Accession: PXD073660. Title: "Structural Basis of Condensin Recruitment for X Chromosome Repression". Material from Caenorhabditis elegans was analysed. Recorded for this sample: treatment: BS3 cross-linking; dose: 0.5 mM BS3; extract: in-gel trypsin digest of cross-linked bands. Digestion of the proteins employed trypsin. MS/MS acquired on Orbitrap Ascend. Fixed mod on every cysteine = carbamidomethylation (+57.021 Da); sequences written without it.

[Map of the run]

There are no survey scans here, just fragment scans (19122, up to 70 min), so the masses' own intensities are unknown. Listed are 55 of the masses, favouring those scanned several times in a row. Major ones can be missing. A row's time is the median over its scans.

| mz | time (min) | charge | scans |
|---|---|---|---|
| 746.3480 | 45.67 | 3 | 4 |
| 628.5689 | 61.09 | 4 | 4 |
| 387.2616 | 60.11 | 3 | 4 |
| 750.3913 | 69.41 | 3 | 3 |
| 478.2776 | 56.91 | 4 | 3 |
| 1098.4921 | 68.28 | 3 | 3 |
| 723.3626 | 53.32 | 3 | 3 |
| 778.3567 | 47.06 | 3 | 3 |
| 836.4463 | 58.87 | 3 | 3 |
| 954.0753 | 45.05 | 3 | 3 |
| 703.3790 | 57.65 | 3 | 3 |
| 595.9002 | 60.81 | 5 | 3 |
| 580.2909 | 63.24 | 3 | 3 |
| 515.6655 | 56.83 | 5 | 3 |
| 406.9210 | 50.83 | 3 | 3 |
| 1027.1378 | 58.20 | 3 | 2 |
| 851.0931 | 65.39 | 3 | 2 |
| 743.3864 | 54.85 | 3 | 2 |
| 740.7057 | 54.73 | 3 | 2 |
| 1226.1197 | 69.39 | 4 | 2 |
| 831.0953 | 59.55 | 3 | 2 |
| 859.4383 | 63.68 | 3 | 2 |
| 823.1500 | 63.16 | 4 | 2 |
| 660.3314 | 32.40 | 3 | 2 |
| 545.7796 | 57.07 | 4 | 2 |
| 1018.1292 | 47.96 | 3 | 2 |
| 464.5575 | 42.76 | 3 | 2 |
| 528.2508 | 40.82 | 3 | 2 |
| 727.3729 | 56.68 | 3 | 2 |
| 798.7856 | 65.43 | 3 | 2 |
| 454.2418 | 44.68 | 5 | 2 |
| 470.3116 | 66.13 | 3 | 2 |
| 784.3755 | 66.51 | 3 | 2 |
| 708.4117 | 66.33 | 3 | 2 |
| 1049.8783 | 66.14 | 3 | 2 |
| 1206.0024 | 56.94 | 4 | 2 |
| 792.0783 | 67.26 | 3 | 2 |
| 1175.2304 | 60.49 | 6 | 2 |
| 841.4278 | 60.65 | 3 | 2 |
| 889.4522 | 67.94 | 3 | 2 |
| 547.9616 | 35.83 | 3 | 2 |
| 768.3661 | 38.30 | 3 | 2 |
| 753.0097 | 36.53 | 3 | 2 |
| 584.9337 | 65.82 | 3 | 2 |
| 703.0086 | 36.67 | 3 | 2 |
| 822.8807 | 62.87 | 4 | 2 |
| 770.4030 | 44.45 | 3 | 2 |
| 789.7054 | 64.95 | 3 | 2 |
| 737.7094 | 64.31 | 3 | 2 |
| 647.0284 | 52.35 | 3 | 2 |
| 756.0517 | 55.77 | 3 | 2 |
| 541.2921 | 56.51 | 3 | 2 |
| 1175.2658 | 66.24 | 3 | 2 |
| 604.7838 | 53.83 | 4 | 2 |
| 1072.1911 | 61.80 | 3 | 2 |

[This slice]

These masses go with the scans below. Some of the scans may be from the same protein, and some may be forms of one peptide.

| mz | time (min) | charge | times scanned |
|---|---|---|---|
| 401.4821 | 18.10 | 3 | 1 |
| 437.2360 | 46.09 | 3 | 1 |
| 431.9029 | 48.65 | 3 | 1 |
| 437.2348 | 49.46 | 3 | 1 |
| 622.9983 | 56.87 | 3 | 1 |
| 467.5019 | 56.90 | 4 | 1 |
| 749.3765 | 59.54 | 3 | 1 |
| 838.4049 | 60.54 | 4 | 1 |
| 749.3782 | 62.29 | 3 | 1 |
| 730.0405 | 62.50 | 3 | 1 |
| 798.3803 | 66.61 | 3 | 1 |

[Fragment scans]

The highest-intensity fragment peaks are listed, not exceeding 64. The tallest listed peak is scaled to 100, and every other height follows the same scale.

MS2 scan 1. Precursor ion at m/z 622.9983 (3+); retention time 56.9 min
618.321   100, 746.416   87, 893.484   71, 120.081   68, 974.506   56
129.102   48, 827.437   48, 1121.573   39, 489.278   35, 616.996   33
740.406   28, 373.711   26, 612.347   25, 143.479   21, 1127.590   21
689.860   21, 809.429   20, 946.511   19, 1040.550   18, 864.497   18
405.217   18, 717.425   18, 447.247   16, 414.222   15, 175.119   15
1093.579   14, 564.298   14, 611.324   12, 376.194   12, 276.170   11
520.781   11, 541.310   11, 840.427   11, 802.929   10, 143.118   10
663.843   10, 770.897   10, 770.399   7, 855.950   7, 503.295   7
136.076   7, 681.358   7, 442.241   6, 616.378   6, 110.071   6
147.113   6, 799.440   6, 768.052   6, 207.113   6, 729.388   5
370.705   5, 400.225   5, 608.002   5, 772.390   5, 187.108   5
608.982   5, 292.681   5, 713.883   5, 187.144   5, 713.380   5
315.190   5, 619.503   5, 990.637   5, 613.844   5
Top hit: AVRDVAQSFFKELNSR
Confidence: secure, 99%
Protein: Condensin complex subunit 1 (dpy-28, Q9U2M1)
Peak assignments: y1+ +R = 175.119; y3+ +NS = 376.194; y4+ +L = 489.278; y5+ +E = 618.321; y6+ +K = 746.416; y6++ = 373.711; y7+ +F = 893.484; y7++ = 447.247; y8+ +F = 1040.550; y8++ = 520.781; y9+ +S = 1127.590; y9++ = 564.298; y11++ +AQ = 663.843; y12++ +V = 713.380; y13++ +D = 770.897; b4+ = 442.241; b5+ +V = 541.310; b6+ +A = 612.347; b7+ +Q = 740.406; b7++ = 370.705; b8+ +S = 827.437; b8++ = 414.222; b9+ +F = 974.506; b10+ +F = 1121.573; b12++ +KE = 689.860; y6-NH3+ = 729.388; y14-NH3++ = 840.427; b8-H2O+ = 809.429; b8-H2O++ = 405.217; a2+ = 143.118; a8+ = 799.440; a9+ = 946.511; a10+ = 1093.579; precursor-H2O+++ = 616.996; int(FK) = 276.170; F immonium = 120.081; y12++ iso1 = 713.883

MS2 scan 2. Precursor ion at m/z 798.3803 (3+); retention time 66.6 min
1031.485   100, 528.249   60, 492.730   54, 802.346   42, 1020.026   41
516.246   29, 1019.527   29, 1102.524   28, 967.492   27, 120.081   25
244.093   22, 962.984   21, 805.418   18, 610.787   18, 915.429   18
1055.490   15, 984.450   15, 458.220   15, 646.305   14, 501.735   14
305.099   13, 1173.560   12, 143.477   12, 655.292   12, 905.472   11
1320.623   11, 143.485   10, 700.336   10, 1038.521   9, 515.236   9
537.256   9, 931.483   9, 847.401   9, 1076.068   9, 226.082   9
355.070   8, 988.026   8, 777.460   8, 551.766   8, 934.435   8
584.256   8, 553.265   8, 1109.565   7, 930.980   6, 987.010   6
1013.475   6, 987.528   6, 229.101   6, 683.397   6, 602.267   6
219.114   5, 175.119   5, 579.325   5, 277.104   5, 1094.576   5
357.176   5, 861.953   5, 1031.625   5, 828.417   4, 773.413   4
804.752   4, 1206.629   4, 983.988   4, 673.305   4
Top hit: [Acetyl]-MMPLSAEISAFAAPSFFSAM[Oxidation]TK
Confidence: uncertain, 60%
Could also be: something else - uncertain, 40%
Protein: Condensin complex subunit 1 (dpy-28, Q9U2M1), if the peptide is right
Peak assignments: y5+ = 553.265; y6+ +F = 700.336; y7+ +F = 847.401; y8+ +S = 934.435; y9+ +P = 1031.485; y9++ = 516.246; y10+ +A = 1102.524; y10++ = 551.766; y11+ +A = 1173.560; y12+ +F = 1320.623; b2+ +[Acetyl]-MM = 305.099; b4+ +PL = 515.236; b5+ +S = 602.267; b6+ +A = 673.305; b7+ +E = 802.346; b8+ +I = 915.429; y9-CH4SO+ = 967.492; y9-H2O+ = 1013.475; y10-CH4SO+ = 1038.521; y11-CH4SO+ = 1109.565; b5-H2O+ = 584.256; b6-H2O+ = 655.292; b9-H2O+ = 984.450; b10-H2O+ = 1055.490; a2+ = 277.104; int(AF) = 219.114; int(MP) = 229.101; F immonium = 120.081

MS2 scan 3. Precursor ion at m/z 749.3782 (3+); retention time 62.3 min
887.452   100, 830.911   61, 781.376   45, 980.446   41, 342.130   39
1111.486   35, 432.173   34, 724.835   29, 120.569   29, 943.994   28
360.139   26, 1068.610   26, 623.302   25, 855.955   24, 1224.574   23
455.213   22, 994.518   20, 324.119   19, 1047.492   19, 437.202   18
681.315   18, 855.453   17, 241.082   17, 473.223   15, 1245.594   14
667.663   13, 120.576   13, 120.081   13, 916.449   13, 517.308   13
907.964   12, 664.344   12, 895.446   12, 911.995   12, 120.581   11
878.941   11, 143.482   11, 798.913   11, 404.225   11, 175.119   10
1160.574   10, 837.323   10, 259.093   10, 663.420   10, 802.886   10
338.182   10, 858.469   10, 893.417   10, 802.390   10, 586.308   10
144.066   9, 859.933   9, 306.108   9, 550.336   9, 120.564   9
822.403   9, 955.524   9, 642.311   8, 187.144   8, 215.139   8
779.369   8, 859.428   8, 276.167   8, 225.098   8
Top hit: [Acetyl]-ESTILVLSHLMSNDM[Oxidation]IQTR
Confidence: probable, 90%
Protein: Condensin complex subunit 1 (dpy-28, Q9U2M1)
Peak assignments: y1+ +R = 175.119; y2+ +T = 276.167; y3+ +Q = 404.225; y4+ +I = 517.308; y5+ +M[Oxidation] = 664.344; y6+ +D = 779.369; y7+ +N = 893.417; y8+ +S = 980.446; y9+ +M = 1111.486; y10+ +L = 1224.574; y11++ +H = 681.315; y12++ +S = 724.835; y13++ +L = 781.376; y14++ +V = 830.911; y15++ +L = 887.452; y16++ +I = 943.994; y17++ +T = 994.518; b2+ +[Acetyl]-ES = 259.093; b3+ +T = 360.139; b4+ +I = 473.223; b5+ +L = 586.308; y8-CH4SO+ = 916.449; y9-CH4SO+ = 1047.492; y10-CH4SO+ = 1160.574; y14-CH4SO++ = 798.913; y14-NH3++ = 822.403; y15-CH4SO++ = 855.453; y15-NH3++ = 878.941; y16-CH4SO++ = 911.995; b2-H2O+ = 241.082; b3-H2O+ = 342.130; b4-H2O+ = 455.213; a1+ = 144.066; int(TI-CO) = 187.144; int(TI) = 215.139; int(SH) = 225.098; int(LSH) = 338.182; y15-CH4SO++ iso1 = 855.955

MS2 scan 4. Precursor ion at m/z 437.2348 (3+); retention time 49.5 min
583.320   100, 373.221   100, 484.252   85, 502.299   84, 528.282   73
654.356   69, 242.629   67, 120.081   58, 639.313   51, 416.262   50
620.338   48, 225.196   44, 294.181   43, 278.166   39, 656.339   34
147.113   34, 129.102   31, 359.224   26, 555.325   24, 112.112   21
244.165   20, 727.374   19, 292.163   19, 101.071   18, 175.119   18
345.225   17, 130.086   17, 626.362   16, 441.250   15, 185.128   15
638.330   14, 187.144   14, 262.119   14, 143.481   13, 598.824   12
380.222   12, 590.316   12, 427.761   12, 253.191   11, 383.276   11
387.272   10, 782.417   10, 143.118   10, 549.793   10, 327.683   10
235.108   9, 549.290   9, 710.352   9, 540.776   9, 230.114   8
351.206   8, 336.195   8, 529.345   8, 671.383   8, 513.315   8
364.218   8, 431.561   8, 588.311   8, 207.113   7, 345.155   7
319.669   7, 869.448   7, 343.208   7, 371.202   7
Top hit: [Acetyl]-AVRDVAQSFFK
Confidence: probable, 90%
Protein: Condensin complex subunit 1 (dpy-28, Q9U2M1)
Peak assignments: y1+ +K = 147.113; y2+ +F = 294.181; y3+ +F = 441.250; y4+ +S = 528.282; y5+ +Q = 656.339; y6+ +A = 727.374; y9++ +RDV = 549.290; y10++ +V = 598.824; b4+ = 484.252; b4++ = 242.629; b5+ +V = 583.320; b5++ = 292.163; b6+ +A = 654.356; b6++ = 327.683; b7+ +Q = 782.417; b8+ +S = 869.448; y1-H2O+ = 129.102; y1-NH3+ = 130.086; y5-H2O+ = 638.330; y5-NH3+ = 639.313; y5-H2O++ = 319.669; y6-NH3+ = 710.352; y9-NH3++ = 540.776; y10-NH3++ = 590.316; a2+ = 185.128; a5+ = 555.325; a6+ = 626.362; precursor-NH3+++ = 431.561; int(SF-CO) = 207.113; int(SF) = 235.108; int(VRD) = 371.202; Q immonium = 101.071; F immonium = 120.081; y9++ iso1 = 549.793

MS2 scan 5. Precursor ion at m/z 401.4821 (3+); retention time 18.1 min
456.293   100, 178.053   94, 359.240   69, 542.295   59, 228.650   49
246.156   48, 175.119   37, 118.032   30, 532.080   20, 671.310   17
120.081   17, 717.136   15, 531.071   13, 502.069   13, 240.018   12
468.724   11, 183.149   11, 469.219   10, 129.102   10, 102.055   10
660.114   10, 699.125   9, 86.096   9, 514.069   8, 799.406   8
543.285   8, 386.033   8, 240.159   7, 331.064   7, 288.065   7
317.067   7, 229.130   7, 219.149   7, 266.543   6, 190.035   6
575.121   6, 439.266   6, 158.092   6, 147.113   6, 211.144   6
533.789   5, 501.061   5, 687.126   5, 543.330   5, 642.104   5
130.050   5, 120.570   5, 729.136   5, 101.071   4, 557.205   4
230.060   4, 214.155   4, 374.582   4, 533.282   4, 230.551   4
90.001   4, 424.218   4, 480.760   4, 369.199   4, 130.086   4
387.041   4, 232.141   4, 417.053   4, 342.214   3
Top hit: M[Oxidation]SQDESPLAR with an iron(III) ion in place of three protons (+52.911 Da); the site is not settled
Confidence: probable, 90%
Protein: Condensin complex subunit 1 (dpy-28, Q9U2M1)
Peak assignments: y1+ +R = 175.119; y2+ +A = 246.156; y3+ +L = 359.240; y4+ +P = 456.293; y4++ = 228.650; y5+ +S = 543.330; b4+ = 531.071; b5+ +E = 660.114; y1-NH3+ = 158.092; y2-NH3+ = 229.130; y3-NH3+ = 342.214; y4-NH3+ = 439.266; b5-H2O+ = 642.104; b6-H2O+ = 729.136; int(PL-CO) = 183.149; int(PL) = 211.144; L/I immonium = 86.096; Q immonium = 101.071; E immonium = 102.055

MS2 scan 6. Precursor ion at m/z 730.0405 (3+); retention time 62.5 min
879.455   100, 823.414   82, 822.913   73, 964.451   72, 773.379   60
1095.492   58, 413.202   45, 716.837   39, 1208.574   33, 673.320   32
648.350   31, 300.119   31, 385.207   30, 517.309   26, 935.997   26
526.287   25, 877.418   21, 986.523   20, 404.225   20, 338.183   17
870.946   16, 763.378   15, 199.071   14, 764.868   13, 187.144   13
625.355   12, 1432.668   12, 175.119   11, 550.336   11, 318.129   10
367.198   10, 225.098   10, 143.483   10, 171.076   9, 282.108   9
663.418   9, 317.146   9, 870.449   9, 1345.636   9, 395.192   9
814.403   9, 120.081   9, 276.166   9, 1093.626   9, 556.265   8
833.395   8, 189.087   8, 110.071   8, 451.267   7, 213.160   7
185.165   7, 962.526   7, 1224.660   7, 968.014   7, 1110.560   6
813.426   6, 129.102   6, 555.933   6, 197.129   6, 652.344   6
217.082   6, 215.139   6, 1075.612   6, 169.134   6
Relative to scan 3, this peptide measures about 58.01 Da lighter. Recurring here: that scan's y1+, y2+, y3+ and y4+.
Top hit: ESTILVLSHLMSNDMIQTR
Confidence: secure, 99%
Protein: Condensin complex subunit 1 (dpy-28, Q9U2M1)
Peak assignments: y1+ +R = 175.119; y2+ +T = 276.166; y3+ +Q = 404.225; y4+ +I = 517.309; y5+ +M = 648.350; y6+ +D = 763.378; y7+ +N = 877.418; y8+ +S = 964.451; y9+ +M = 1095.492; y10+ +L = 1208.574; y11+ +H = 1345.636; y11++ = 673.320; y12+ +S = 1432.668; y12++ = 716.837; y13++ +L = 773.379; y14++ +V = 822.913; y15++ +L = 879.455; y16++ +I = 935.997; y17++ +T = 986.523; b2+ +ES = 217.082; b3+ +T = 318.129; b10+ = 1093.626; b11+ +M = 1224.660; y13-NH3++ = 764.868; y14-NH3++ = 814.403; y15-H2O++ = 870.449; y15-NH3++ = 870.946; b2-H2O+ = 199.071; b3-H2O+ = 300.119; b4-H2O+ = 413.202; b5-H2O+ = 526.287; b6-H2O+ = 625.355; b9-H2O+ = 962.526; b10-H2O+ = 1075.612; a2+ = 189.087; int(LV-CO) = 185.165; int(TI-CO) = 187.144; int(TI-H2O) = 197.129; int(LV) = 213.160; int(TI) = 215.139; int(SH) = 225.098; int(LSH) = 338.183; int(LSHL) = 451.267; H immonium = 110.071; y14++ iso1 = 823.414

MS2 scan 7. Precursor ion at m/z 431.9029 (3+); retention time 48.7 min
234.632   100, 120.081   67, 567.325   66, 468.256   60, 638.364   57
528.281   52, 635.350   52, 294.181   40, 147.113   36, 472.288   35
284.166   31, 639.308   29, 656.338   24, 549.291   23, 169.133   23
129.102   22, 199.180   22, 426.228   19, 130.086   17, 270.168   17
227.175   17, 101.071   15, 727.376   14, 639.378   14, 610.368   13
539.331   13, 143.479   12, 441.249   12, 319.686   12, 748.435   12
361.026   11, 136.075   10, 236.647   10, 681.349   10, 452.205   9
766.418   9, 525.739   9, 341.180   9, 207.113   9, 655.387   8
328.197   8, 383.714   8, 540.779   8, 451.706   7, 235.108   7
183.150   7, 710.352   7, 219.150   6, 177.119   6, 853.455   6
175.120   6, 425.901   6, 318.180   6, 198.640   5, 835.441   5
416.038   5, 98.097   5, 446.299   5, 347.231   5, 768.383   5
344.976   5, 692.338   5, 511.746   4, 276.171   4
Compared with scan 4, this peptide measures about 16.00 Da lighter. Shared peaks include scan 4's y1+, y2+, y3+, y4+, y5+, y6+ and y9++. Shifted by that mass, divided by the ion's charge: that scan's b4+ to 468.256, b4++ to 234.632, b5+ to 567.325, b5++ to 284.166, b6+ to 638.364.
Top hit: [Delta:H(2)C(2)]-AVRDVAQSFFK
Confidence: probable, 85%
Could also be: something else - outside chance, 15%
Protein: Condensin complex subunit 1 (dpy-28, Q9U2M1)
Peak assignments: y1+ +K = 147.113; y2+ +F = 294.181; y3+ +F = 441.249; y4+ +S = 528.281; y5+ +Q = 656.338; y6+ +A = 727.376; y9++ +RDV = 549.291; b3++ +[Delta:H(2)C(2)]-AVR = 177.119; b4+ +D = 468.256; b4++ = 234.632; b5+ +V = 567.325; b5++ = 284.166; b6+ +A = 638.364; b6++ = 319.686; b7+ +Q = 766.418; b7++ = 383.714; b8+ +S = 853.455; y1-H2O+ = 129.102; y1-NH3+ = 130.086; y2-H2O+ = 276.171; y5-NH3+ = 639.308; y6-NH3+ = 710.352; y9-NH3++ = 540.779; b8-H2O+ = 835.441; a2+ = 169.133; a5+ = 539.331; a6+ = 610.368; precursor-H2O+++ = 425.901; precursor-NH3+++ = 426.228; int(SF-CO) = 207.113; int(SF) = 235.108; Q immonium = 101.071; F immonium = 120.081

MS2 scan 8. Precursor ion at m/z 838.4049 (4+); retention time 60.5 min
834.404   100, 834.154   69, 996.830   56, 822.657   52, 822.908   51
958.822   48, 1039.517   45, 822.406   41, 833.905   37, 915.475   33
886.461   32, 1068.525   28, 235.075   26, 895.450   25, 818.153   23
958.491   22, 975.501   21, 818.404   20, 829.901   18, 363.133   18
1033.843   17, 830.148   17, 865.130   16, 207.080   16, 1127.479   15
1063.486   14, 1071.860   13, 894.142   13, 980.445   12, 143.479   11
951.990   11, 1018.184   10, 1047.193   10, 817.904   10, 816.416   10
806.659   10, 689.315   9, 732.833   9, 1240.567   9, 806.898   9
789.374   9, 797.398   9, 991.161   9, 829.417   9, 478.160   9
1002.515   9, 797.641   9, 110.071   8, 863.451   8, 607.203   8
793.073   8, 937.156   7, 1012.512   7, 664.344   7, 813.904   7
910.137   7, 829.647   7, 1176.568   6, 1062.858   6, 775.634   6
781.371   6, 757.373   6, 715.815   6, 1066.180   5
Top hit: M[Oxidation]SQDESPLARESTILVLSHLMSNDM[Dioxidation]IQTR
Confidence: uncertain, 55%
Could also be: M[Oxidation]SQDESPLARESTILVLSHLM[Dioxidation]SNDMIQTR - outside chance, 30%; something else - outside chance, 15%
Localization is not certain.
Protein: Condensin complex subunit 1 (dpy-28, Q9U2M1)
Peak assignments, taking the likeliest candidate: y9+ = 1127.479; y10+ +L = 1240.567; y11++ +H = 689.315; y12++ +S = 732.833; y13++ +L = 789.374; y15++ +LV = 895.450; y16++ +I = 951.990; y17++ +T = 1002.515; y21+++ = 816.416; y23+++ +PL = 886.461; y24+++ +S = 915.475; y25+++ +E = 958.491; y26+++ +D = 996.830; y27+++ +Q = 1039.517; y28+++ +S = 1068.525; b2+ +M[Oxidation]S = 235.075; b3+ +Q = 363.133; b4+ +D = 478.160; b5+ +E = 607.203; y14-H2O++ = 829.901; b13-H2O++ = 715.815; a2+ = 207.080; precursor-CH4SO++++ = 822.406; precursor-H2O++++ = 833.905; precursor-NH3++++ = 834.154; H immonium = 110.071; precursor-CH4SO++++ iso1 = 822.657; precursor-CH4SO++++ iso2 = 822.908; precursor-NH3++++ iso1 = 834.404; y25+++ iso1 = 958.822

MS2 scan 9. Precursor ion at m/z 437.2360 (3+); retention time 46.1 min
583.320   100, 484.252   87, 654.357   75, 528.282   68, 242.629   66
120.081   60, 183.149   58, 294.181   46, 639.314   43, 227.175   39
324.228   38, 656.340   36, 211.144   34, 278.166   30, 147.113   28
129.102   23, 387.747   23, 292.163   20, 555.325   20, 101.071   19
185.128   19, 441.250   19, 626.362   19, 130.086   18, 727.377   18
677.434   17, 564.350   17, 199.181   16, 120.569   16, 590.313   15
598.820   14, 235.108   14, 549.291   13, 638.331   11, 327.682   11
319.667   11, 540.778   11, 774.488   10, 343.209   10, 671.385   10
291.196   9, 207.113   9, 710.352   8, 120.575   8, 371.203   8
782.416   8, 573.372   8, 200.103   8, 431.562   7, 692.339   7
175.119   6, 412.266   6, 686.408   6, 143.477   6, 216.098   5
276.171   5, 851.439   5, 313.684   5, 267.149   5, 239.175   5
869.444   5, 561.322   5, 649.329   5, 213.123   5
The same precursor as scan 4, but 3 min earlier. Recurring here: that scan's y1+, y2+, y3+, y4+, y5+, y6+, y9++ and y10++.
Top hit: [Acetyl]-AVRDVAQSFFK
Confidence: probable, 90%
Protein: Condensin complex subunit 1 (dpy-28, Q9U2M1)
Peak assignments: y1+ +K = 147.113; y2+ +F = 294.181; y3+ +F = 441.250; y4+ +S = 528.282; y5+ +Q = 656.340; y6+ +A = 727.377; y9++ +RDV = 549.291; y10++ +V = 598.820; b2+ +[Acetyl]-AV = 213.123; b4+ +RD = 484.252; b4++ = 242.629; b5+ +V = 583.320; b5++ = 292.163; b6+ +A = 654.357; b6++ = 327.682; b7+ +Q = 782.416; b8+ +S = 869.444; y1-H2O+ = 129.102; y1-NH3+ = 130.086; y2-H2O+ = 276.171; y5-H2O+ = 638.331; y5-NH3+ = 639.314; y5-H2O++ = 319.667; y6-NH3+ = 710.352; y9-NH3++ = 540.778; y10-NH3++ = 590.313; b8-H2O+ = 851.439; a2+ = 185.128; a5+ = 555.325; a6+ = 626.362; precursor-NH3+++ = 431.562; int(AQ) = 200.103; int(SF-CO) = 207.113; int(QS) = 216.098; int(SF) = 235.108; int(VRD) = 371.203; Q immonium = 101.071; F immonium = 120.081

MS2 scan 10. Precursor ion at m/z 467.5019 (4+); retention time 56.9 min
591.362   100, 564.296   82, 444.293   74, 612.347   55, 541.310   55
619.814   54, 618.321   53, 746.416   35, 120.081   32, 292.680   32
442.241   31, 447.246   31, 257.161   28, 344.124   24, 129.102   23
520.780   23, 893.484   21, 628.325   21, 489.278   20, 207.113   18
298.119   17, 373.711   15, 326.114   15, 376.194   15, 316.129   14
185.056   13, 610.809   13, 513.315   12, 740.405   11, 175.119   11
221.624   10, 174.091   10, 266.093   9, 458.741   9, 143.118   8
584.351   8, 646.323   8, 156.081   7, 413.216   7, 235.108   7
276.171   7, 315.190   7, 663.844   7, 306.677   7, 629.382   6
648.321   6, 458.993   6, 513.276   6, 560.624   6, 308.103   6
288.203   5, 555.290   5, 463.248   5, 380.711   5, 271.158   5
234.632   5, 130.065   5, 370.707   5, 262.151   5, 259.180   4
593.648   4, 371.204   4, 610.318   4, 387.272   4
Same neutral mass as scan 1, at another charge and at about the same time. Shared peaks include that scan's y5+, y6+, y6++, y7+, y7++, y8++, y9++ and y11++.
Top hit: AVRDVAQSFFKELNSR
Confidence: secure, 99%
Protein: Condensin complex subunit 1 (dpy-28, Q9U2M1)
Peak assignments: y1+ +R = 175.119; y2+ +S = 262.151; y3+ +N = 376.194; y4+ +L = 489.278; y5+ +E = 618.321; y6+ +K = 746.416; y6++ = 373.711; y7+ +F = 893.484; y7++ = 447.246; y8++ +F = 520.780; y9++ +S = 564.296; y10++ +Q = 628.325; y11++ +A = 663.844; b4+ = 442.241; b4++ = 221.624; b5+ +V = 541.310; b5++ = 271.158; b6+ +A = 612.347; b6++ = 306.677; b7+ +Q = 740.405; b7++ = 370.707; y9-H2O++ = 555.290; y10-NH3++ = 619.814; a2+ = 143.118; a5+ = 513.315; a6+ = 584.351; precursor-NH3++++ = 463.248; int(SF-CO) = 207.113; int(SF) = 235.108; int(FK) = 276.171; int(VRD) = 371.204; F immonium = 120.081

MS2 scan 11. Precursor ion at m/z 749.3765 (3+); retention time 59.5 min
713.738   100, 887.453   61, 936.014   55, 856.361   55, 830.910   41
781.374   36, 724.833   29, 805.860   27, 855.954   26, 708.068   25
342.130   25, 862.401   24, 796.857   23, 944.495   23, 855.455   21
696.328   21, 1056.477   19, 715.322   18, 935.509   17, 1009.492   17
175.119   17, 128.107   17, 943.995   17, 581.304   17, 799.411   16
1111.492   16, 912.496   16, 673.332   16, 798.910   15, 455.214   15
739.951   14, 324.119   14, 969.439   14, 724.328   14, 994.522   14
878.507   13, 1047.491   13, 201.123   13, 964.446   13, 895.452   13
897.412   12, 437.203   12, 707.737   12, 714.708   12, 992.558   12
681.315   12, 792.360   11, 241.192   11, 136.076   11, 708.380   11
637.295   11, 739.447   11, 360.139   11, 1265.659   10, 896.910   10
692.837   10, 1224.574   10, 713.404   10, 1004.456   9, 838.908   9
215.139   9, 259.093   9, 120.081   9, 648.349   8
Same precursor as scan 3, but 3 min earlier. A modification may sit on another residue here, which would move the fragments between the two sites. Recurring here: that scan's y10+, y11++, y12++, y13++, y14++, y15++, y16++ and y17++.
Top hit: [Acetyl]-ESTILVLSHLM[Oxidation]SNDMIQTR
Confidence: favoured, 80%
Could also be: something else - outside chance, 20%
Protein: Condensin complex subunit 1 (dpy-28, Q9U2M1), if the peptide is right
Peak assignments: y1+ +R = 175.119; y5+ = 648.349; y8+ +SND = 964.446; y9+ +M[Oxidation] = 1111.492; y10+ +L = 1224.574; y11++ +H = 681.315; y12++ +S = 724.833; y13++ +L = 781.374; y14++ +V = 830.910; y15++ +L = 887.453; y16++ +I = 943.995; y17++ +T = 994.522; b2+ +[Acetyl]-ES = 259.093; b3+ +T = 360.139; y9-CH4SO+ = 1047.491; y12-CH4SO++ = 692.837; y14-CH4SO++ = 798.910; y15-CH4SO++ = 855.455; b3-H2O+ = 342.130; b4-H2O+ = 455.214; y14-CH4SO++ iso1 = 799.411; y15-CH4SO++ iso1 = 855.954; y16++ iso1 = 944.495

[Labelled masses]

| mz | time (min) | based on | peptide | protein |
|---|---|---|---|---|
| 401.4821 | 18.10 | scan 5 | M[Oxidation]SQDESPLAR with an iron(III) ion in place of three protons (+52.911 Da) (unlocalised) | dpy-28 |
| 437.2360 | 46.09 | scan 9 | [Acetyl]-AVRDVAQSFFK | dpy-28 |
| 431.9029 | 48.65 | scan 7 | [Delta:H(2)C(2)]-AVRDVAQSFFK | dpy-28 |
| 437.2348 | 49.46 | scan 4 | [Acetyl]-AVRDVAQSFFK | dpy-28 |
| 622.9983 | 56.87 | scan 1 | AVRDVAQSFFKELNSR | dpy-28 |
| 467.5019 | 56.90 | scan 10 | AVRDVAQSFFKELNSR | dpy-28 |
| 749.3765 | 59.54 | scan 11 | [Acetyl]-ESTILVLSHLM[Oxidation]SNDMIQTR (uncertain) | dpy-28, if the peptide is right |
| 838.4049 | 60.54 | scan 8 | M[Oxidation]SQDESPLARESTILVLSHLMSNDM[Dioxidation]IQTR (site uncertain) | dpy-28 |
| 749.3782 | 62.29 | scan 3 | [Acetyl]-ESTILVLSHLMSNDM[Oxidation]IQTR | dpy-28 |
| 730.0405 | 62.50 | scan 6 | ESTILVLSHLMSNDMIQTR | dpy-28 |
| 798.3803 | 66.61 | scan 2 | [Acetyl]-MMPLSAEISAFAAPSFFSAM[Oxidation]TK (uncertain) | dpy-28, if the peptide is right |

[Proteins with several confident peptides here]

- Scans 1, 3, 4, 5, 6, 7, 8, 9 and 10: 5 peptides of Condensin complex subunit 1 (dpy-28, Q9U2M1). These scans cover residues 1208-1236 and 1252-1267 of its 1499 residues. Scans 2 and 11 may belong here too.